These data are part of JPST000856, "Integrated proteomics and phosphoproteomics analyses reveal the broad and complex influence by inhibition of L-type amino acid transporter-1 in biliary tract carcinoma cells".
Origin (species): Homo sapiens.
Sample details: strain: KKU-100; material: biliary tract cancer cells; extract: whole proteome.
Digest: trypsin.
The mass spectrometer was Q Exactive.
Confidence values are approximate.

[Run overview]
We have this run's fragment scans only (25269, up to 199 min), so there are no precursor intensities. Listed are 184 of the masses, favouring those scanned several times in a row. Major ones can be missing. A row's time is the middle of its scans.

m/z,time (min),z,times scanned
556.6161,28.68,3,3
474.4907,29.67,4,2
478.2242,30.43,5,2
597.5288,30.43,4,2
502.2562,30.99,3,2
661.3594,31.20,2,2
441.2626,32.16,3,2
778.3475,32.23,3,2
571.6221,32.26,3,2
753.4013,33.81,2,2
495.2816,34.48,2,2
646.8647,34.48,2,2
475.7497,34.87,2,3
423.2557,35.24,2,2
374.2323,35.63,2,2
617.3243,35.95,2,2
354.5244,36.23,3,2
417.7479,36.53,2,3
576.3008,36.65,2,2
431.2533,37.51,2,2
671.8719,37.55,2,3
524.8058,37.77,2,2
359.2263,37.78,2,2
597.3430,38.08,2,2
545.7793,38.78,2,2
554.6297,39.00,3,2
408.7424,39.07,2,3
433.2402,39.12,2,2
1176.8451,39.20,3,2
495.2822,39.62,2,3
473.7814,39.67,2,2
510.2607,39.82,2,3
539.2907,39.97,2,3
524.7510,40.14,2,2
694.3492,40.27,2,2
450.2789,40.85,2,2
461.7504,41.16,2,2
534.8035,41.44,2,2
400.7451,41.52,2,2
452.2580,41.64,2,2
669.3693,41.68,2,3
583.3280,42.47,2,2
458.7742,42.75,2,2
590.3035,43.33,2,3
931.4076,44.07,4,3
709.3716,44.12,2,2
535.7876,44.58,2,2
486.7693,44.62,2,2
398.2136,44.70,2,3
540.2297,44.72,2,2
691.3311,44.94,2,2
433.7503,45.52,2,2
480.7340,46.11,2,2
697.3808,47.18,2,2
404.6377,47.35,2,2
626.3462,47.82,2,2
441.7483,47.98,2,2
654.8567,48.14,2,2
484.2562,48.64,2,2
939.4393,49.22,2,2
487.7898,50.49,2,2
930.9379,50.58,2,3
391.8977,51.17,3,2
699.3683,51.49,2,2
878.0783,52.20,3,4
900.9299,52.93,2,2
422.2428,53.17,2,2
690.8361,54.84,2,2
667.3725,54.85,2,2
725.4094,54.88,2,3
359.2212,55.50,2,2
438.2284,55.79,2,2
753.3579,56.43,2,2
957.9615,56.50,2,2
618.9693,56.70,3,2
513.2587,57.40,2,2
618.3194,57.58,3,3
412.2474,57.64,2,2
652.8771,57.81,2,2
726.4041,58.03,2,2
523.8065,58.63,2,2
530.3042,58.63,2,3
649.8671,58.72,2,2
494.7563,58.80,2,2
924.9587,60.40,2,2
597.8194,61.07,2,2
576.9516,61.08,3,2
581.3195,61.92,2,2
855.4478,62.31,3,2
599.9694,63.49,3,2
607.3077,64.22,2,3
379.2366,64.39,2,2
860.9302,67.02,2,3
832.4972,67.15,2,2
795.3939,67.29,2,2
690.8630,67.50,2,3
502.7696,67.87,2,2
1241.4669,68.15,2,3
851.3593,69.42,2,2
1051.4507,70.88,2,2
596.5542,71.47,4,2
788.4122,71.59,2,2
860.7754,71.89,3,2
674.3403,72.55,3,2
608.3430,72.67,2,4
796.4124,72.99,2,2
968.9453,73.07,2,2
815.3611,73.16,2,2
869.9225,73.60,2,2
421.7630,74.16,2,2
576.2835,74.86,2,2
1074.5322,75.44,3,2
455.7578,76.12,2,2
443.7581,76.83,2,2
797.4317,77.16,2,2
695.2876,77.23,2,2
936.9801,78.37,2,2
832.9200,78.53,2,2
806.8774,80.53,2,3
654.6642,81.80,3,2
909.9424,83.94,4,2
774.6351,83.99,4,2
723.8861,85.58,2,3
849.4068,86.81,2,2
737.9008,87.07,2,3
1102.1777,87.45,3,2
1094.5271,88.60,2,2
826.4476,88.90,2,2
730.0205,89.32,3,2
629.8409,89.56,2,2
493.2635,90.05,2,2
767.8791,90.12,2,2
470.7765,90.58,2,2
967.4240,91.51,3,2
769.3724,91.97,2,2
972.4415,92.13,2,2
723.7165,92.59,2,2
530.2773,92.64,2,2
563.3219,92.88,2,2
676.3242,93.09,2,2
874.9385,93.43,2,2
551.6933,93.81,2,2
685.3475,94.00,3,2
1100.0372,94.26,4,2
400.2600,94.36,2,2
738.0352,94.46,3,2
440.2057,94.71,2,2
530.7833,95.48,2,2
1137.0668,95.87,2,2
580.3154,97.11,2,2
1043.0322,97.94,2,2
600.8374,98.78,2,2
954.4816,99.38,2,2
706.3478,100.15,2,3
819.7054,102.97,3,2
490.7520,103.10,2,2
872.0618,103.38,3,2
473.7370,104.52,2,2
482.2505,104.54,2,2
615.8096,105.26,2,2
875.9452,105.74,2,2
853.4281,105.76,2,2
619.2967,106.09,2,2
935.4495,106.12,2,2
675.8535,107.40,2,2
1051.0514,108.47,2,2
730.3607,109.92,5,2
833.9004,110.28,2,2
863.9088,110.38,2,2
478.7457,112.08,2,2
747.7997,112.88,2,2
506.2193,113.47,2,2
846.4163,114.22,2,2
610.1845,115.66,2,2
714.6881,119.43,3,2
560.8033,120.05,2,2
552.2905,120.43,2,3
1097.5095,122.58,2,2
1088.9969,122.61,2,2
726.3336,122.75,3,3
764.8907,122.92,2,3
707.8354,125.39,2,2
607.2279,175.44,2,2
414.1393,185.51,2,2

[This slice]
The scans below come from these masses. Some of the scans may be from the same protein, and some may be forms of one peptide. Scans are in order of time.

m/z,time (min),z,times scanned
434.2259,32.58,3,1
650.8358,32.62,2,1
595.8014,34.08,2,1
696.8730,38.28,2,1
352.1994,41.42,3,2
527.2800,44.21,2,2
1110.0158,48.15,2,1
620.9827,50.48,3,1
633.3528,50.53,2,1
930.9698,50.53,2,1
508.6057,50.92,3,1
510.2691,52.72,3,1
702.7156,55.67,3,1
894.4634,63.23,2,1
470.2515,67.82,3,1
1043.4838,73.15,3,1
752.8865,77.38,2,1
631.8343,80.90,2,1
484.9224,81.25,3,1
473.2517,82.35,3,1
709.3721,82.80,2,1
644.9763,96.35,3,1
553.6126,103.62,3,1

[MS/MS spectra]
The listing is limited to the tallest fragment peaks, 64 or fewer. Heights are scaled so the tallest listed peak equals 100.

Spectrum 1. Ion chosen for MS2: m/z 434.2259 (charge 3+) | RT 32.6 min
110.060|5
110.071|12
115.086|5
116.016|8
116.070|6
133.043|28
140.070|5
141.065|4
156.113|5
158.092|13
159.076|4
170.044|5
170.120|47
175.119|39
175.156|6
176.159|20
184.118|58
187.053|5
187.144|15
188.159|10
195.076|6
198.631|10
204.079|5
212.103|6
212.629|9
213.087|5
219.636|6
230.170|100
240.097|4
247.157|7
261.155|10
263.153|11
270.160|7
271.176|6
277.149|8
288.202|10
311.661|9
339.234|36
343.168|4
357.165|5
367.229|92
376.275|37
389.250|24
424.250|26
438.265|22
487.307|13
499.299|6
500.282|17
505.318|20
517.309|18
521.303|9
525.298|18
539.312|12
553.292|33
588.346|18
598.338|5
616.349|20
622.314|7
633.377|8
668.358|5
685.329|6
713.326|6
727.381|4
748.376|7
Best hit: [+229.1629]-HGEC[+57.0215]AQTIR
Conf.: firm
Fragment ions: 110.071 immonium H; 133.043 immonium C(cam); 158.092 y(1)-NH3; 175.119 y(1); 184.118 b(1)²⁺; 212.629 b(2)²⁺; 230.170 cleaved tag; 271.176 y(2)-NH3; 277.149 b(3)²⁺; 288.202 y(2); 339.234 a(1); 357.165 b(4)²⁺; 367.229 b(1); 389.250 y(3); 424.250 b(2); 499.299 y(4)-H2O; 500.282 y(4)-NH3; 517.309 y(4); 525.298 a(3); 553.292 b(3); 588.346 y(5); 685.329 a(4); 713.326 b(4); 748.376 y(6)

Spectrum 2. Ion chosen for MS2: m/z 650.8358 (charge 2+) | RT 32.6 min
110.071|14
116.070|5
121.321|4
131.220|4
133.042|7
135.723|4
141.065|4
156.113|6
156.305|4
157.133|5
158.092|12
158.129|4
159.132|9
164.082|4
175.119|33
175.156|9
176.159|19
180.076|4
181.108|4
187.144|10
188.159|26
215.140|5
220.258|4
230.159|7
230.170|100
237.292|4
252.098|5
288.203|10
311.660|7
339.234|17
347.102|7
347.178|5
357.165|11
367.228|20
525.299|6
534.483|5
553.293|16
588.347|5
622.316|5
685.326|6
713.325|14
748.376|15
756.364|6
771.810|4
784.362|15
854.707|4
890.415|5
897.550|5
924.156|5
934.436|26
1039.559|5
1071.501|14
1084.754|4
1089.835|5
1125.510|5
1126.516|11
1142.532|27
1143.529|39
The same neutral mass as scan 1, at another charge and at about the same time. Shared peaks include scan 1's b(1), b(3), b(4), b(4)²⁺, y(1), y(2), y(5) and y(6).
Best hit: [+229.1629]-HGEC[+57.0215]AQTIR
Conf.: firm
Fragment ions: 110.071 immonium H; 133.042 immonium C(cam); 158.092 y(1)-NH3; 175.119 y(1); 230.170 cleaved tag; 288.203 y(2); 339.234 a(1); 347.102 int GEC[+57.0215]; 357.165 b(4)²⁺; 367.228 b(1); 525.299 a(3); 553.293 b(3); 588.347 y(5); 685.326 a(4); 713.325 b(4); 748.376 y(6); 756.364 a(5); 784.362 b(5); 934.436 y(8)

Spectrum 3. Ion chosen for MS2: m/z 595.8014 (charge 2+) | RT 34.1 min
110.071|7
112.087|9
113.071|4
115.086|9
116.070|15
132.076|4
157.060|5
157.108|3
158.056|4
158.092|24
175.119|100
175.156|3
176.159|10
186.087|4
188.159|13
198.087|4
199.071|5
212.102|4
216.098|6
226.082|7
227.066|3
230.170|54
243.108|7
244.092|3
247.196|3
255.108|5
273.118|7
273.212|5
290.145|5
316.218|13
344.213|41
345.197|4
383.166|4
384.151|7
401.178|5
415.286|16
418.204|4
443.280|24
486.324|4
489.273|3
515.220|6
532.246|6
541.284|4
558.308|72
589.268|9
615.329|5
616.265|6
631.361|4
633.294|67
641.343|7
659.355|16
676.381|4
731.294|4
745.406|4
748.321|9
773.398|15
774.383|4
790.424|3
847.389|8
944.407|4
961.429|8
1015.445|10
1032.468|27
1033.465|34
Best hit: [+229.1629]-NVDTNQDR
Conf.: firm
Fragment ions: 112.087 immonium R-NH3; 157.108 y(1)-H2O; 158.092 y(1)-NH3; 175.119 y(1); 198.087 int TN-H2O; 216.098 int TN; 230.170 cleaved tag; 243.108 int NQ; 244.092 int QD; 273.118 y(2)-NH3; 290.145 y(2); 316.218 a(1); 344.213 b(1); 401.178 y(3)-NH3; 415.286 a(2); 418.204 y(3); 443.280 b(2); 515.220 y(4)-NH3; 532.246 y(4); 541.284 b(3)-NH3; 558.308 b(3); 616.265 y(5)-NH3; 631.361 a(4); 633.294 y(5); 641.343 b(4)-H2O; 659.355 b(4); 731.294 y(6)-NH3; 745.406 a(5); 748.321 y(6); 773.398 b(5); 847.389 y(7)

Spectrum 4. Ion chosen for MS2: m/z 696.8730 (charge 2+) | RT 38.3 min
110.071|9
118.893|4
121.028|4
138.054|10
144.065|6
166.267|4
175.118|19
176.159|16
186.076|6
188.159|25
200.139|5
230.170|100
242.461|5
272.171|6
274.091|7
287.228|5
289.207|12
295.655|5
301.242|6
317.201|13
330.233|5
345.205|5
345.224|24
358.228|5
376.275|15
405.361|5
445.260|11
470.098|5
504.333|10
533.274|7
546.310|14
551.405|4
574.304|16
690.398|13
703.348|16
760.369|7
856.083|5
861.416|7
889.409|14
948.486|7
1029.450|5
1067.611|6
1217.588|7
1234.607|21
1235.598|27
Best hit: [+229.1629]-SQEEGEQK[+229.1629]
Conf.: firm
Fragment ions: 230.170 cleaved tag; 289.207 a(1); 317.201 b(1); 376.275 y(1); 445.260 b(2); 504.333 y(2); 546.310 a(3); 574.304 b(3); 690.398 y(4); 703.348 b(4); 760.369 b(5); 861.416 a(6); 889.409 b(6); 948.486 y(6)

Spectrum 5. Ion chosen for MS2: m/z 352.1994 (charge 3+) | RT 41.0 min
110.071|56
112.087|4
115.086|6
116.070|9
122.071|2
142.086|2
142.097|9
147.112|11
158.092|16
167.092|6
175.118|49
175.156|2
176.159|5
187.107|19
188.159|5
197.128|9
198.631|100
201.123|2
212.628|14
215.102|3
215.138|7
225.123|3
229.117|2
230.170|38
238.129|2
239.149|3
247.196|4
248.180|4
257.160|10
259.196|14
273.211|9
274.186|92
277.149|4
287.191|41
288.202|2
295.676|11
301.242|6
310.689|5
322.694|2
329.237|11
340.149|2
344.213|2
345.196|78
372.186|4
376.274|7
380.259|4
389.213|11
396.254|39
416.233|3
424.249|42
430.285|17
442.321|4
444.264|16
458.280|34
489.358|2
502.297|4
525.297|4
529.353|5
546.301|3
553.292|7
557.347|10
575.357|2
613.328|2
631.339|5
Best hit: [+229.1629]-GHELDVR
Conf.: firm
Fragment ions: 110.071 immonium H; 112.087 immonium R-NH3; 158.092 y(1)-NH3; 175.118 y(1); 187.107 int DV-CO; 201.123 int LD-CO; 212.628 b(2)²⁺; 215.102 int DV; 229.117 int LD; 230.170 cleaved tag; 257.160 y(2)-NH3; 259.196 a(1); 274.186 y(2); 277.149 b(3)²⁺; 287.191 b(1); 372.186 y(3)-NH3; 389.213 y(3); 396.254 a(2); 424.249 b(2); 502.297 y(4); 525.297 a(3); 553.292 b(3); 613.328 y(5)-H2O; 631.339 y(5)

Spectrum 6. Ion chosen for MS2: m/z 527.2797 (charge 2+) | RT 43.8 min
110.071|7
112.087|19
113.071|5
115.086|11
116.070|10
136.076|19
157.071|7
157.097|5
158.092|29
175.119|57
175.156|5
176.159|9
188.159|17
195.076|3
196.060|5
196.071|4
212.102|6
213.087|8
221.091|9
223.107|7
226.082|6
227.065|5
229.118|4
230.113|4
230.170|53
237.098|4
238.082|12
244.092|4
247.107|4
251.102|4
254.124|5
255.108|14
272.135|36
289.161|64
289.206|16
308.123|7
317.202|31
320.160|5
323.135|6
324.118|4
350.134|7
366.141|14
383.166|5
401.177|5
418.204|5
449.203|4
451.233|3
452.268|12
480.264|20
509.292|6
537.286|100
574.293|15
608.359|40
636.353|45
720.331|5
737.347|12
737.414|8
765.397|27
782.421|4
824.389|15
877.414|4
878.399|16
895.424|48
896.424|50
Best hit: [+229.1629]-SYGVENR
Conf.: firm
Fragment ions: 112.087 immonium R-NH3; 136.076 immonium Y; 157.097 int GV; 158.092 y(1)-NH3; 175.119 y(1); 221.091 int YG; 226.082 int EN-H2O; 229.118 int VE; 230.170 cleaved tag; 244.092 int EN; 272.135 y(2)-NH3; 289.161 y(2); 289.206 a(1); 317.202 b(1); 320.160 int YGV; 401.177 y(3)-NH3; 418.204 y(3); 449.203 int YGVE; 452.268 a(2); 480.264 b(2); 509.292 a(3); 537.286 b(3); 574.293 y(5); 608.359 a(4); 636.353 b(4); 720.331 y(6)-NH3; 765.397 b(5)

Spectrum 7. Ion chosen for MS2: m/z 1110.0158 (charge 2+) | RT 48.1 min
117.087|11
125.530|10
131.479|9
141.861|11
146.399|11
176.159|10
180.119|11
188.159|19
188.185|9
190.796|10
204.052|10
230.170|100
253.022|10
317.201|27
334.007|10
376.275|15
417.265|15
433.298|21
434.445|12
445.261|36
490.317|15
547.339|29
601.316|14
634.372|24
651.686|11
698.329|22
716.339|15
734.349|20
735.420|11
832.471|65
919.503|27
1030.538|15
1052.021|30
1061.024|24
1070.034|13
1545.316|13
Best hit: [+229.1629]-SQSSDT[+79.9663]EQQSPTSGGGK[+229.1629]
Conf.: good
Lower-ranked matches: [+229.1629]-SQSS[+79.9663]DTEQQSPTSGGGK[+229.1629], speculative
Fragment ions, assuming the first: 230.170 cleaved tag; 317.201 b(1); 376.275 y(1); 417.265 a(2); 433.298 y(2); 445.261 b(2); 490.317 y(3); 547.339 y(4); 601.316 b(4)-H2O; 634.372 y(5); 716.339 b(5)-H2O; 734.349 b(5); 735.420 y(6); 832.471 y(7); 919.503 y(8); 1030.538 y(9)-NH3; 1061.024 parent-H3PO4²⁺

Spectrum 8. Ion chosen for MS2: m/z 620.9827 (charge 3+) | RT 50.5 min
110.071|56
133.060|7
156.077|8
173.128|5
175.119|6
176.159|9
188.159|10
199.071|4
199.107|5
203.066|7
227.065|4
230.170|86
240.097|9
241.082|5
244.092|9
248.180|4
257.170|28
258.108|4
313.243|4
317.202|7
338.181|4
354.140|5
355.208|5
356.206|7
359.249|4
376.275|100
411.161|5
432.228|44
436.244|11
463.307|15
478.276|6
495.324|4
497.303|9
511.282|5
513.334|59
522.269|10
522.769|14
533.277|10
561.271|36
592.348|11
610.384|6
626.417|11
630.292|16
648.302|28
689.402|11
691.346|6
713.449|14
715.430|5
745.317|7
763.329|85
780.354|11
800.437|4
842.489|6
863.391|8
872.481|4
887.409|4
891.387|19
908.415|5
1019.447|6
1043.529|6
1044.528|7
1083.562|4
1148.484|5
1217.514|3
Best hit: [+229.1629]-SDESDQQESLHK[+229.1629]
Conf.: firm
Fragment ions: 110.071 immonium H; 203.066 int SD; 230.170 cleaved tag; 240.097 int QE-H2O; 244.092 int DQ; 257.170 y(2)²⁺; 258.108 int QE; 317.202 b(1); 338.181 int SLH; 359.249 y(1)-NH3; 376.275 y(1); 432.228 b(2); 495.324 y(2)-H2O; 513.334 y(2); 533.277 a(3); 561.271 b(3); 626.417 y(3); 630.292 b(4)-H2O; 648.302 b(4); 713.449 y(4); 745.317 b(5)-H2O; 763.329 b(5); 842.489 y(5); 863.391 a(6); 891.387 b(6); 1019.447 b(7); 1148.484 b(8); 1217.514 b(9)-H2O

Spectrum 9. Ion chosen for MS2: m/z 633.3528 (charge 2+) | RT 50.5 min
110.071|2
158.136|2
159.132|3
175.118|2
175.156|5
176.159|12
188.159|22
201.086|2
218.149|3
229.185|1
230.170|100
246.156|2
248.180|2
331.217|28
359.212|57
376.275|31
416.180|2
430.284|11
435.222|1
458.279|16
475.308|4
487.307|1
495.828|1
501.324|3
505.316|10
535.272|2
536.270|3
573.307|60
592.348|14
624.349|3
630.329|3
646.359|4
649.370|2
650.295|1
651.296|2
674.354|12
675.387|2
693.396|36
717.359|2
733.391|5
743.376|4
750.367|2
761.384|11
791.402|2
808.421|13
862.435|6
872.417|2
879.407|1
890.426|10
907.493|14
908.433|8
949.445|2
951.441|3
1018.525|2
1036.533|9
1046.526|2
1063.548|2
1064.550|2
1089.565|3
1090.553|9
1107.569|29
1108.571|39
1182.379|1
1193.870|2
Best hit: [+229.1629]-EVDTSEK[+229.1629]
Conf.: firm
Fragment ions: 230.170 cleaved tag; 331.217 a(1); 359.212 b(1); 376.275 y(1); 430.284 a(2); 458.279 b(2); 487.307 y(2)-H2O; 505.316 y(2); 573.307 b(3); 592.348 y(3); 624.349 parent-H2O²⁺; 646.359 a(4); 674.354 b(4); 675.387 y(4)-H2O; 693.396 y(4); 733.391 a(5); 743.376 b(5)-H2O; 761.384 b(5); 791.402 y(5)-NH3; 808.421 y(5); 862.435 a(6); 872.417 b(6)-H2O; 890.426 b(6); 907.493 y(6)

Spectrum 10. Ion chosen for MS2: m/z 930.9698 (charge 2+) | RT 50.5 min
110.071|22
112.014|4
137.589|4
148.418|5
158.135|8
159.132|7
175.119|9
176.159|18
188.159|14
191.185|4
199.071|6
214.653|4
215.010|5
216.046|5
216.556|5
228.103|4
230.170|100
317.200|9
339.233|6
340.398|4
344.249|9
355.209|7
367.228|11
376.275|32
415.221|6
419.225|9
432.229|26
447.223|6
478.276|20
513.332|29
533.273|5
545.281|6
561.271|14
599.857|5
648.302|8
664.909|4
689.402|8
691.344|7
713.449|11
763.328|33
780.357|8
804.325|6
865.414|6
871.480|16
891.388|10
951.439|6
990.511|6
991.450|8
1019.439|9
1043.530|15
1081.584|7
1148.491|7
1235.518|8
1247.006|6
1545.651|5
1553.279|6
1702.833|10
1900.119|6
The same neutral mass as scan 8, at another charge and at about the same time. Shared peaks include scan 8's b(4), b(5), b(6), b(7), b(8), y(1), y(2) and y(4).
Best hit: [+229.1629]-SDESDQQESLHK[+229.1629]
Conf.: firm
Fragment ions: 110.071 immonium H; 230.170 cleaved tag; 317.200 b(1); 376.275 y(1); 432.229 b(2); 513.332 y(2); 533.273 a(3); 561.271 b(3); 648.302 b(4); 713.449 y(4); 763.328 b(5); 891.388 b(6); 991.450 a(7); 1019.439 b(7); 1081.584 y(7)-NH3; 1148.491 b(8); 1235.518 b(9)

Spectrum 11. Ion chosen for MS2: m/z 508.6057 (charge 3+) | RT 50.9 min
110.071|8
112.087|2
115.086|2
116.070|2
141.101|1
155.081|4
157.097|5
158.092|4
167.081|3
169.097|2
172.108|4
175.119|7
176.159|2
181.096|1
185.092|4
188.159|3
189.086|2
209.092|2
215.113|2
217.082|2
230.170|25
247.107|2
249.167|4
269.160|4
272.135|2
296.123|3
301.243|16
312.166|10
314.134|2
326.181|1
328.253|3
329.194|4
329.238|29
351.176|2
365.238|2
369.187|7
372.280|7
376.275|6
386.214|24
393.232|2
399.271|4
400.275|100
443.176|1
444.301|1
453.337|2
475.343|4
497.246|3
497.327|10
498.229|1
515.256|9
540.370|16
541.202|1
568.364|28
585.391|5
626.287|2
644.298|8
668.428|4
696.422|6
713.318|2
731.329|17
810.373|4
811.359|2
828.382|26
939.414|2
Best hit: [+229.1629]-VAPAQPSEEGPGR
Conf.: firm
Fragment ions: 112.087 immonium R-NH3; 141.101 int AP-CO; 155.081 int GP; 157.097 int PS-CO; 158.092 y(1)-NH3; 167.081 int PS-H2O; 169.097 int AP; 175.119 y(1); 185.092 int PS; 189.086 int SE-CO; 215.113 y(2)-NH3; 217.082 int SE; 230.170 cleaved tag; 296.123 int PSE-H2O; 301.243 a(1); 312.166 y(3)-NH3; 314.134 int PSE; 329.194 y(3); 329.238 b(1); 369.187 y(4)-NH3; 372.280 a(2); 386.214 y(4); 400.275 b(2); 443.176 int PSEE; 497.246 y(5)-H2O; 497.327 b(3); 498.229 y(5)-NH3; 515.256 y(5); 540.370 a(4); 568.364 b(4); 626.287 y(6)-H2O; 644.298 y(6); 668.428 a(5); 696.422 b(5); 713.318 y(7)-H2O; 731.329 y(7); 810.373 y(8)-H2O; 811.359 y(8)-NH3; 828.382 y(8); 939.414 y(9)-NH3

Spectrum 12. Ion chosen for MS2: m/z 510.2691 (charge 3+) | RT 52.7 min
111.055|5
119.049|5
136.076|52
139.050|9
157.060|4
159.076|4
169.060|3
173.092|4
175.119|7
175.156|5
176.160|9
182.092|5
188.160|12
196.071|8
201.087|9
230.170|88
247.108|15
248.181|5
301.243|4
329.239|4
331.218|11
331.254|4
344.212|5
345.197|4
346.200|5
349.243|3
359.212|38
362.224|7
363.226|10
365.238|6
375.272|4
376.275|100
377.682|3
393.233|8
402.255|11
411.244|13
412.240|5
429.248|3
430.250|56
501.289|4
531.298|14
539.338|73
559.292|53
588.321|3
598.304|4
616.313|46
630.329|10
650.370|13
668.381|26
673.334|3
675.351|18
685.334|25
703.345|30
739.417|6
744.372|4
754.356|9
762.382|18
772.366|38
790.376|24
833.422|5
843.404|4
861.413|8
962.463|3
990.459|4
Best hit: [+229.1629]-EAEGSSAEYK[+229.1629]
Conf.: firm
Fragment ions: 136.076 immonium Y; 159.076 int SA; 173.092 int AE-CO; 201.087 int AE; 230.170 cleaved tag; 331.218 a(1); 359.212 b(1); 376.275 y(1); 402.255 a(2); 412.240 b(2)-H2O; 430.250 b(2); 531.298 a(3); 539.338 y(2); 559.292 b(3); 588.321 a(4); 598.304 b(4)-H2O; 616.313 b(4); 650.370 y(3)-H2O; 668.381 y(3); 675.351 a(5); 685.334 b(5)-H2O; 703.345 b(5); 739.417 y(4); 762.382 a(6); 772.366 b(6)-H2O; 790.376 b(6); 833.422 a(7); 843.404 b(7)-H2O; 861.413 b(7); 962.463 a(8); 990.459 b(8)

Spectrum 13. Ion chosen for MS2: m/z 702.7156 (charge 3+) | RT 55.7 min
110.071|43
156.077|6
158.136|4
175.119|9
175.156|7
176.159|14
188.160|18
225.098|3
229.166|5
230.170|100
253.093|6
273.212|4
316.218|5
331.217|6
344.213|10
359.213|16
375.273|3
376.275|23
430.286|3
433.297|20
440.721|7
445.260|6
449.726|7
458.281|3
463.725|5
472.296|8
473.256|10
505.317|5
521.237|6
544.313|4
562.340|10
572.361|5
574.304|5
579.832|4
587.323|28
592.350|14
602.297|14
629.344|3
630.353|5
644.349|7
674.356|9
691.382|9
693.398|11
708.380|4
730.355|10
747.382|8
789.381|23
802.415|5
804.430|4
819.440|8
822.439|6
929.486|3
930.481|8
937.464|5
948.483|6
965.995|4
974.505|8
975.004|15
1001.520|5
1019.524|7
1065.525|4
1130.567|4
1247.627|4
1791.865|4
Best hit: [+229.1629]-NEEQK[+229.1629]AEQEEGK[+229.1629]
Conf.: firm
Fragment ions: 230.170 cleaved tag; 316.218 a(1); 344.213 b(1); 376.275 y(1); 433.297 y(2); 445.260 a(2); 473.256 b(2); 544.313 b(5)²⁺; 562.340 y(3); 574.304 a(3); 579.832 b(6)²⁺; 602.297 b(3); 644.349 b(7)²⁺; 674.356 y(4)-NH3; 691.382 y(4); 708.380 b(8)²⁺; 730.355 b(4); 802.415 y(5)-NH3; 819.440 y(5); 948.483 y(6); 1019.524 y(7)

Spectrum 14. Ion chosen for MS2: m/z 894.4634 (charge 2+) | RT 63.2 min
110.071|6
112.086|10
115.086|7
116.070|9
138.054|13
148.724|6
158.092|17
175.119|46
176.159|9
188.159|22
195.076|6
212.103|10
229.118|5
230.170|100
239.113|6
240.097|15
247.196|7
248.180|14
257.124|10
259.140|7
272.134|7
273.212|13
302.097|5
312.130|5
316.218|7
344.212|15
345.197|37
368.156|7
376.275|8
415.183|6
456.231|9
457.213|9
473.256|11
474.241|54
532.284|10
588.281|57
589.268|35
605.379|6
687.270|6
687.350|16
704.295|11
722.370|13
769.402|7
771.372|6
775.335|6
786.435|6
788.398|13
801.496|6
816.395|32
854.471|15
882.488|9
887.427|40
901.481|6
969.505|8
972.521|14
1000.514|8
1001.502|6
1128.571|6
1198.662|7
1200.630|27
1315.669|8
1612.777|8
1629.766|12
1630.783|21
Best hit: [+229.1629]-NEDVEALQQQQTR
Conf.: good
Fragment ions: 112.086 immonium R-NH3; 158.092 y(1)-NH3; 175.119 y(1); 230.170 cleaved tag; 259.140 y(2)-NH3; 316.218 a(1); 344.212 b(1); 415.183 int DVEA; 456.231 b(2)-NH3; 473.256 b(2); 532.284 y(4); 588.281 b(3); 687.350 b(4); 771.372 y(6)-NH3; 788.398 y(6); 816.395 b(5); 887.427 b(6); 901.481 y(7); 972.521 y(8); 1000.514 b(7); 1128.571 b(8); 1200.630 y(10); 1315.669 y(11)

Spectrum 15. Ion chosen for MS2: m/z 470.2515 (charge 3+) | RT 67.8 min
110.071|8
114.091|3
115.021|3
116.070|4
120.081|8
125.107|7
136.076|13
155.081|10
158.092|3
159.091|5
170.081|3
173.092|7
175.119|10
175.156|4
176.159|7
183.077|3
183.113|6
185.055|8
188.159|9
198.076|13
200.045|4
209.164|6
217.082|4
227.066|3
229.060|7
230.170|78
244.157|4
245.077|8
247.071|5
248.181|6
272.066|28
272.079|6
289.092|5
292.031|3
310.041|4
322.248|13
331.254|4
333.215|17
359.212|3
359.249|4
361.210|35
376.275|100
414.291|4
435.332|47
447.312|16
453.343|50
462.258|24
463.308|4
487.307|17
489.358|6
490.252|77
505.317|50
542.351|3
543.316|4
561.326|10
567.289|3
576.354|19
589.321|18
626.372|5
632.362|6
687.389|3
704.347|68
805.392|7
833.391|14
Best hit: [+229.1629]-MEVDEAEK[+229.1629]
Conf.: firm
Fragment ions: 217.082 int DE-CO; 227.066 int DE-H2O; 230.170 cleaved tag; 244.157 y(2)-H2O²⁺; 245.077 int DE; 333.215 a(1); 359.249 y(1)-NH3; 361.210 b(1); 376.275 y(1); 462.258 a(2); 487.307 y(2)-H2O; 490.252 b(2); 505.317 y(2); 561.326 a(3); 576.354 y(3); 589.321 b(3); 687.389 y(4)-H2O; 704.347 b(4); 805.392 a(5); 833.391 b(5)

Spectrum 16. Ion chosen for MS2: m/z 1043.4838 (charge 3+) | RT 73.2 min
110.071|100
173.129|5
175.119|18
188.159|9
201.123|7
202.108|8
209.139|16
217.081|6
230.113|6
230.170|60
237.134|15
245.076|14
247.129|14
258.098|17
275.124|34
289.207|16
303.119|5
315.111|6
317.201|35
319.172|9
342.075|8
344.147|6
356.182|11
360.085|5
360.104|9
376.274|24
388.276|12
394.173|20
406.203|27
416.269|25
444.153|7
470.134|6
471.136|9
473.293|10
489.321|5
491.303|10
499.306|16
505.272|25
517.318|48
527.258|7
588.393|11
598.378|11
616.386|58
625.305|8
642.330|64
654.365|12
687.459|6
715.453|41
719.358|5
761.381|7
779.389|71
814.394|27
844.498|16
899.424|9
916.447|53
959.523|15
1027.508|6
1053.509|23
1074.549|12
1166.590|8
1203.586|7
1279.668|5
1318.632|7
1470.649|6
Best hit: [+229.1629]-SVTVVEDDEDEDGDDLLHHHHVSGSR
Conf.: firm
Fragment ions: 110.071 immonium H; 173.129 int VT-CO; 175.119 y(1); 201.123 int VT; 209.139 int HV-CO; 217.081 int ED-CO; 230.170 cleaved tag; 237.134 int HV; 245.076 int ED; 247.129 int HH-CO; 275.124 int HH; 289.207 a(1); 317.201 b(1); 319.172 y(3); 344.147 int VED; 360.104 int EDD; 388.276 a(2); 406.203 y(4); 416.269 b(2); 489.321 a(3); 499.306 b(3)-H2O; 505.272 y(5); 517.318 b(3); 527.258 y(9)²⁺; 588.393 a(4); 598.378 b(4)-H2O; 616.386 b(4); 625.305 y(6)-NH3; 642.330 y(6); 687.459 a(5); 715.453 b(5); 761.381 y(7)-H2O; 779.389 y(7); 844.498 b(6); 899.424 y(8)-NH3; 916.447 y(8); 959.523 b(7); 1053.509 y(9); 1074.549 b(8); 1166.590 y(10); 1203.586 b(9); 1279.668 y(11)

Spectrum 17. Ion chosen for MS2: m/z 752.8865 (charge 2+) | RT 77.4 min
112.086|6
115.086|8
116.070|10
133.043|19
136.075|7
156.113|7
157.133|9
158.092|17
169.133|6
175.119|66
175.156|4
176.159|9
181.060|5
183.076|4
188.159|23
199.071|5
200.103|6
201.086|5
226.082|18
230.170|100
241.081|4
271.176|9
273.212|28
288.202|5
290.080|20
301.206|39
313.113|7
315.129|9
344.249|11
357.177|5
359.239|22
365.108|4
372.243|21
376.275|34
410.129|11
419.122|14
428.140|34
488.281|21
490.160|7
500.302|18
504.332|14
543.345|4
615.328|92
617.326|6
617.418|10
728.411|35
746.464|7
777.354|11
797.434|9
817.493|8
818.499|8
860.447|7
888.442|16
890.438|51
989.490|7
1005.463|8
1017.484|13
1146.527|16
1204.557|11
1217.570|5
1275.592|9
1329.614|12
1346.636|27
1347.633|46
Best hit: [+229.1629]-AAQDLC[+57.0215]EEALR
Conf.: firm
Fragment ions: 112.086 immonium R-NH3; 133.043 immonium C(cam); 158.092 y(1)-NH3; 175.119 y(1); 183.076 int EA-H2O; 200.103 int AQ; 201.086 int EA; 230.170 cleaved tag; 271.176 y(2)-NH3; 273.212 a(1); 288.202 y(2); 290.080 int C[+57.0215]E; 301.206 b(1); 315.129 int AQD; 344.249 a(2); 357.177 int QDL; 359.239 y(3); 372.243 b(2); 419.122 int C[+57.0215]EE; 488.281 y(4); 490.160 int C[+57.0215]EEA; 500.302 b(3); 615.328 b(4); 617.326 y(5); 728.411 b(5); 777.354 y(6); 860.447 a(6); 888.442 b(6); 890.438 y(7); 989.490 a(7); 1005.463 y(8); 1017.484 b(7); 1146.527 b(8); 1204.557 y(10); 1217.570 b(9)

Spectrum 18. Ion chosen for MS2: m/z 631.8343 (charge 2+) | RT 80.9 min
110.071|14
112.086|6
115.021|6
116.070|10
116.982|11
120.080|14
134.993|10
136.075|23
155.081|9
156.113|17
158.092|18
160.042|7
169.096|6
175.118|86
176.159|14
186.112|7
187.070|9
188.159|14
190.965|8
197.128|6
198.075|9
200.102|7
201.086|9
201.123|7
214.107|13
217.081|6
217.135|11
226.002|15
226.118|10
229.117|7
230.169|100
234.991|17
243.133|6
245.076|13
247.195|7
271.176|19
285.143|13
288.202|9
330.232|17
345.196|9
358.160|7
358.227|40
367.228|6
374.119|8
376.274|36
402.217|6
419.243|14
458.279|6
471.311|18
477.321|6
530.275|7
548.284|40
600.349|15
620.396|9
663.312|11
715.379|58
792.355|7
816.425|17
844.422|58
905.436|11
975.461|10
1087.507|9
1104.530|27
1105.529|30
Best hit: [+229.1629]-QLQ[+0.9840]DEMLR
Conf.: firm
Fragment ions: 112.086 immonium R-NH3; 158.092 y(1)-NH3; 175.118 y(1); 217.081 int Q[+0.9840]D-CO; 230.169 cleaved tag; 243.133 int LQ[+0.9840]; 245.076 int Q[+0.9840]D; 271.176 y(2)-NH3; 288.202 y(2); 330.232 a(1); 358.160 int LQ[+0.9840]D; 358.227 b(1); 374.119 int Q[+0.9840]DE; 402.217 y(3)-NH3; 419.243 y(3); 471.311 b(2); 530.275 y(4)-H2O; 548.284 y(4); 600.349 b(3); 663.312 y(5); 715.379 b(4); 792.355 y(6); 816.425 a(5); 844.422 b(5); 905.436 y(7); 975.461 b(6)

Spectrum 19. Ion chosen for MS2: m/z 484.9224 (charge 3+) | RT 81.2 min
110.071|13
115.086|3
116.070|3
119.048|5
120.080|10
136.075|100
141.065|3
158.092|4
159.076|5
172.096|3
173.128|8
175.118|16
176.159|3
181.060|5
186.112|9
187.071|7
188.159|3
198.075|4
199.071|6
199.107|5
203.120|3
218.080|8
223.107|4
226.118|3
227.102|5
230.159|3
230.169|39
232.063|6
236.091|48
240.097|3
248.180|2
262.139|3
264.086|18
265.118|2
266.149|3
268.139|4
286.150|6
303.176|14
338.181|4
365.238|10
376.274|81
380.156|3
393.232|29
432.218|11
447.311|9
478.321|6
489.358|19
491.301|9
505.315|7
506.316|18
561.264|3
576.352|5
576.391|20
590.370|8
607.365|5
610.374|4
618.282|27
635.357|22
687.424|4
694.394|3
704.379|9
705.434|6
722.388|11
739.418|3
Best hit: [+229.1629]-YLESLGEEQR
Conf.: firm
Fragment ions: 136.075 immonium Y; 158.092 y(1)-NH3; 159.076 int GE-CO; 175.118 y(1); 187.071 int GE; 230.169 cleaved tag; 286.150 y(2)-NH3; 303.176 y(2); 365.238 a(1); 393.232 b(1); 432.218 y(3); 478.321 a(2); 506.316 b(2); 561.264 y(4); 607.365 a(3); 618.282 y(5); 635.357 b(3); 694.394 a(4); 704.379 b(4)-H2O; 722.388 b(4)

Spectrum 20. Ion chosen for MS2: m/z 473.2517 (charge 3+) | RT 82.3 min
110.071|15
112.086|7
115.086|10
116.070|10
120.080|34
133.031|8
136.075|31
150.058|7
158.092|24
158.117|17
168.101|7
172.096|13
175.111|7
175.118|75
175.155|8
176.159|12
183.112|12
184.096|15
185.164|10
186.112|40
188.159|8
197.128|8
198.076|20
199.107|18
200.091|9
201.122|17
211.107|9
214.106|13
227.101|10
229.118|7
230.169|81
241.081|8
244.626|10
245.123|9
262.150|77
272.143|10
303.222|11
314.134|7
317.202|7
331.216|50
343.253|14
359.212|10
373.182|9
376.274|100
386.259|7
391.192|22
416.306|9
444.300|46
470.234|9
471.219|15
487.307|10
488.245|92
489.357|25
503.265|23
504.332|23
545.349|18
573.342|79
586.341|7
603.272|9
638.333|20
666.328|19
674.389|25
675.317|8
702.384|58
Best hit: [+229.1629]-TLEELDPESR
Conf.: firm
Fragment ions: 112.086 immonium R-NH3; 158.092 y(1)-NH3; 175.118 y(1); 199.107 int PE-CO; 201.122 int LD-CO; 227.101 int PE; 229.118 int LD; 230.169 cleaved tag; 244.626 y(4)²⁺; 245.123 y(2)-NH3; 262.150 y(2); 303.222 a(1); 314.134 int PES; 331.216 b(1); 373.182 y(3)-H2O; 391.192 y(3); 416.306 a(2); 444.300 b(2); 470.234 y(4)-H2O; 471.219 y(4)-NH3; 488.245 y(4); 545.349 a(3); 573.342 b(3); 603.272 y(5); 674.389 a(4); 702.384 b(4)

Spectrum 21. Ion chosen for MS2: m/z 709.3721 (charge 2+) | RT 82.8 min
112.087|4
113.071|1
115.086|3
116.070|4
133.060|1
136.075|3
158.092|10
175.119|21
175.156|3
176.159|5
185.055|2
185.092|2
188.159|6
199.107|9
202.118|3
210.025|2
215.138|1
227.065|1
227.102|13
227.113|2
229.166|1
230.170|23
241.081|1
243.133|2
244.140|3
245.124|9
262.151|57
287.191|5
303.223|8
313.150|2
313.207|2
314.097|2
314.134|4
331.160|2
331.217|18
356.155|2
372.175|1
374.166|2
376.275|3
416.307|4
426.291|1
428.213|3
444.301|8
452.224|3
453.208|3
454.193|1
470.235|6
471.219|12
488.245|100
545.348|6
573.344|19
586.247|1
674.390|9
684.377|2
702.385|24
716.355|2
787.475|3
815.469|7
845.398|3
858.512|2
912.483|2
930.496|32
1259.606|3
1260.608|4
The same neutral mass as scan 20, in a different charge state and at about the same time. Shared peaks include scan 20's b(1), b(2), b(3), b(4), y(1), y(2) and y(4).
Best hit: [+229.1629]-TLEELDPESR
Conf.: firm
Fragment ions: 112.087 immonium R-NH3; 158.092 y(1)-NH3; 175.119 y(1); 199.107 int PE-CO; 215.138 int LE-CO; 227.102 int PE; 230.170 cleaved tag; 243.133 int LE; 244.140 y(2)-H2O; 245.124 y(2)-NH3; 262.151 y(2); 303.223 a(1); 314.134 int PES; 331.217 b(1); 372.175 int LEE; 374.166 y(3)-NH3; 416.307 a(2); 426.291 b(2)-H2O; 444.301 b(2); 470.235 y(4)-H2O; 471.219 y(4)-NH3; 488.245 y(4); 545.348 a(3); 573.344 b(3); 586.247 y(5)-NH3; 674.390 a(4); 684.377 b(4)-H2O; 702.385 b(4); 716.355 y(6); 787.475 a(5); 815.469 b(5); 845.398 y(7); 912.483 b(6)-H2O; 930.496 b(6)

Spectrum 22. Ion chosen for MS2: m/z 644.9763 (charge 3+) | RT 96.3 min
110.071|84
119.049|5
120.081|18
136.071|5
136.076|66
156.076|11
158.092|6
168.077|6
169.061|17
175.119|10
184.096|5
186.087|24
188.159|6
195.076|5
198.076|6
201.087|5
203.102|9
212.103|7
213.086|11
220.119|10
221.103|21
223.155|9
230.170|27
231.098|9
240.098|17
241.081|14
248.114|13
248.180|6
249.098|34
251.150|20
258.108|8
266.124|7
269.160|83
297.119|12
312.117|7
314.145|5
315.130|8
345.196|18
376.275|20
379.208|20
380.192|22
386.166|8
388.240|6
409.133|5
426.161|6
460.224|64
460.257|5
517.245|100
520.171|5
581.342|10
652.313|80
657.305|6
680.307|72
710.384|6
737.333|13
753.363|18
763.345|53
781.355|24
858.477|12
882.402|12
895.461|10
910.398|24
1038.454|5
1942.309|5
Best hit: [+229.1629]-DDGYTEQGQEALQHL
Conf.: firm
Fragment ions: 110.071 immonium H; 136.076 immonium Y; 158.092 int QG-CO; 186.087 int QG; 201.087 int EA; 203.102 int TE-CO; 213.086 int TE-H2O; 230.170 cleaved tag; 231.098 int TE; 240.098 int EQ-H2O; 251.150 y(2)-H2O; 258.108 int EQ; 266.124 int QH; 269.160 y(2); 297.119 int EQG-H2O; 314.145 int QGQ; 315.130 int EQG; 345.196 b(1); 379.208 y(3)-H2O; 380.192 y(3)-NH3; 386.166 int GQEA; 460.224 b(2); 517.245 b(3); 581.342 y(5); 652.313 a(4); 680.307 b(4); 710.384 y(6); 753.363 a(5); 763.345 b(5)-H2O; 781.355 b(5); 882.402 a(6); 895.461 y(8); 910.398 b(6); 1038.454 b(7)

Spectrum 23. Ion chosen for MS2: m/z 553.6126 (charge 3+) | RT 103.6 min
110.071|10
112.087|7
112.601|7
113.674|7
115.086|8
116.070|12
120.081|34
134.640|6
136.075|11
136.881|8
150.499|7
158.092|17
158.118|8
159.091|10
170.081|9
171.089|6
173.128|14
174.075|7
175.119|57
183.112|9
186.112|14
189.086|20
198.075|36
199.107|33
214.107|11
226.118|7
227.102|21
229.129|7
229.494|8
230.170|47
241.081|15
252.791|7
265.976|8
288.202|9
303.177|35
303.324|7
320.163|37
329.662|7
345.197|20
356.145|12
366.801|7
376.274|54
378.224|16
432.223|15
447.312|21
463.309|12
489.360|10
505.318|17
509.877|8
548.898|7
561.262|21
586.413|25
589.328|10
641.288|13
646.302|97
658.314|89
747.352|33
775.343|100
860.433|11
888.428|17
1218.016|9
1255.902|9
Best hit: [+229.1629]-DWDEIIPEEQR
Conf.: firm
Fragment ions: 112.087 immonium R-NH3; 158.092 y(1)-NH3; 159.091 immonium W; 175.119 y(1); 199.107 int PE-CO; 227.102 int PE; 230.170 cleaved tag; 303.177 y(2); 329.662 y(5)²⁺; 345.197 b(1); 356.145 int PEE; 432.223 y(3); 561.262 y(4); 641.288 y(5)-NH3; 646.302 b(3); 658.314 y(5); 747.352 a(4); 775.343 b(4); 860.433 a(5); 888.428 b(5)

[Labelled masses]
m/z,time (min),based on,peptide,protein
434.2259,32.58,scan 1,[+229.1629]-HGEC[+57.0215]AQTIR,PLAA
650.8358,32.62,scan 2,[+229.1629]-HGEC[+57.0215]AQTIR,PLAA
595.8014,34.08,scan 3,[+229.1629]-NVDTNQDR,NUCB1
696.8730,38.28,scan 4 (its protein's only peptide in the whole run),[+229.1629]-SQEEGEQK[+229.1629],THSD4 (rests on one peptide)
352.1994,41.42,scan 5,[+229.1629]-GHELDVR,PLAA
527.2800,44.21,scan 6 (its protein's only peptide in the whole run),[+229.1629]-SYGVENR,GPRC5A (rests on one peptide)
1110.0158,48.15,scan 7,[+229.1629]-SQSSDT[+79.9663]EQQSPTSGGGK[+229.1629] (site uncertain),EIF4B
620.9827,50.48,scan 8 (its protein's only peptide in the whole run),[+229.1629]-SDESDQQESLHK[+229.1629],EIF2B2 (rests on one peptide)
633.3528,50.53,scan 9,[+229.1629]-EVDTSEK[+229.1629],NUCB1
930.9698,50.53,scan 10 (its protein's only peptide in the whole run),[+229.1629]-SDESDQQESLHK[+229.1629],EIF2B2 (rests on one peptide)
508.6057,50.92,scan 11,[+229.1629]-VAPAQPSEEGPGR,EIF4B
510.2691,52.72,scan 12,[+229.1629]-EAEGSSAEYK[+229.1629],NASP
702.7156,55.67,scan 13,[+229.1629]-NEEQK[+229.1629]AEQEEGK[+229.1629],PNN
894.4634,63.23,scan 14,[+229.1629]-NEDVEALQQQQTR,RILPL1
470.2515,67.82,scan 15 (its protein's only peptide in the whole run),[+229.1629]-MEVDEAEK[+229.1629],PSMD1 (rests on one peptide)
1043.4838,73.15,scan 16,[+229.1629]-SVTVVEDDEDEDGDDLLHHHHVSGSR,a variant or close relative of LMNA
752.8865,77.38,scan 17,[+229.1629]-AAQDLC[+57.0215]EEALR,PRPF6
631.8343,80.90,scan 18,[+229.1629]-QLQ[+0.9840]DEMLR,LMNA
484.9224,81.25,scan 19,[+229.1629]-YLESLGEEQR,NUCB1
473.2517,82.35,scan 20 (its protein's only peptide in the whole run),[+229.1629]-TLEELDPESR,MRPL54 (rests on one peptide)
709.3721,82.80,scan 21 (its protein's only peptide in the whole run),[+229.1629]-TLEELDPESR,MRPL54 (rests on one peptide)
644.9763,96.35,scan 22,[+229.1629]-DDGYTEQGQEALQHL,RILPL1
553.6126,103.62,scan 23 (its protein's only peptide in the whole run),[+229.1629]-DWDEIIPEEQR,CHD2 (rests on one peptide)

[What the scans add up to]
- Scans 1, 2 and 5: 2 peptides of Phospholipase A-2-activating protein (PLAA, Q9Y263). These scans cover residues 16-22 and 260-268 of its 795 residues.
- Scans 3, 9 and 19: 3 peptides of Nucleobindin-1 (NUCB1, Q02818). These scans cover residues 190-199, 303-310 and 440-446 of its 461 residues.
- Scans 7 and 11: 2 peptides of Eukaryotic translation initiation factor 4B (EIF4B, P23588). These scans cover residues 495-524 of its 611 residues.
- Scans 14 and 22: 2 peptides of RILP-like protein 1 (RILPL1, Q5EBL4). These scans cover residues 188-200 and 389-403 of its 403 residues.
- Scans 16 and 18: 2 peptides of Prelamin-A/C (LMNA, P02545) or of its close relatives.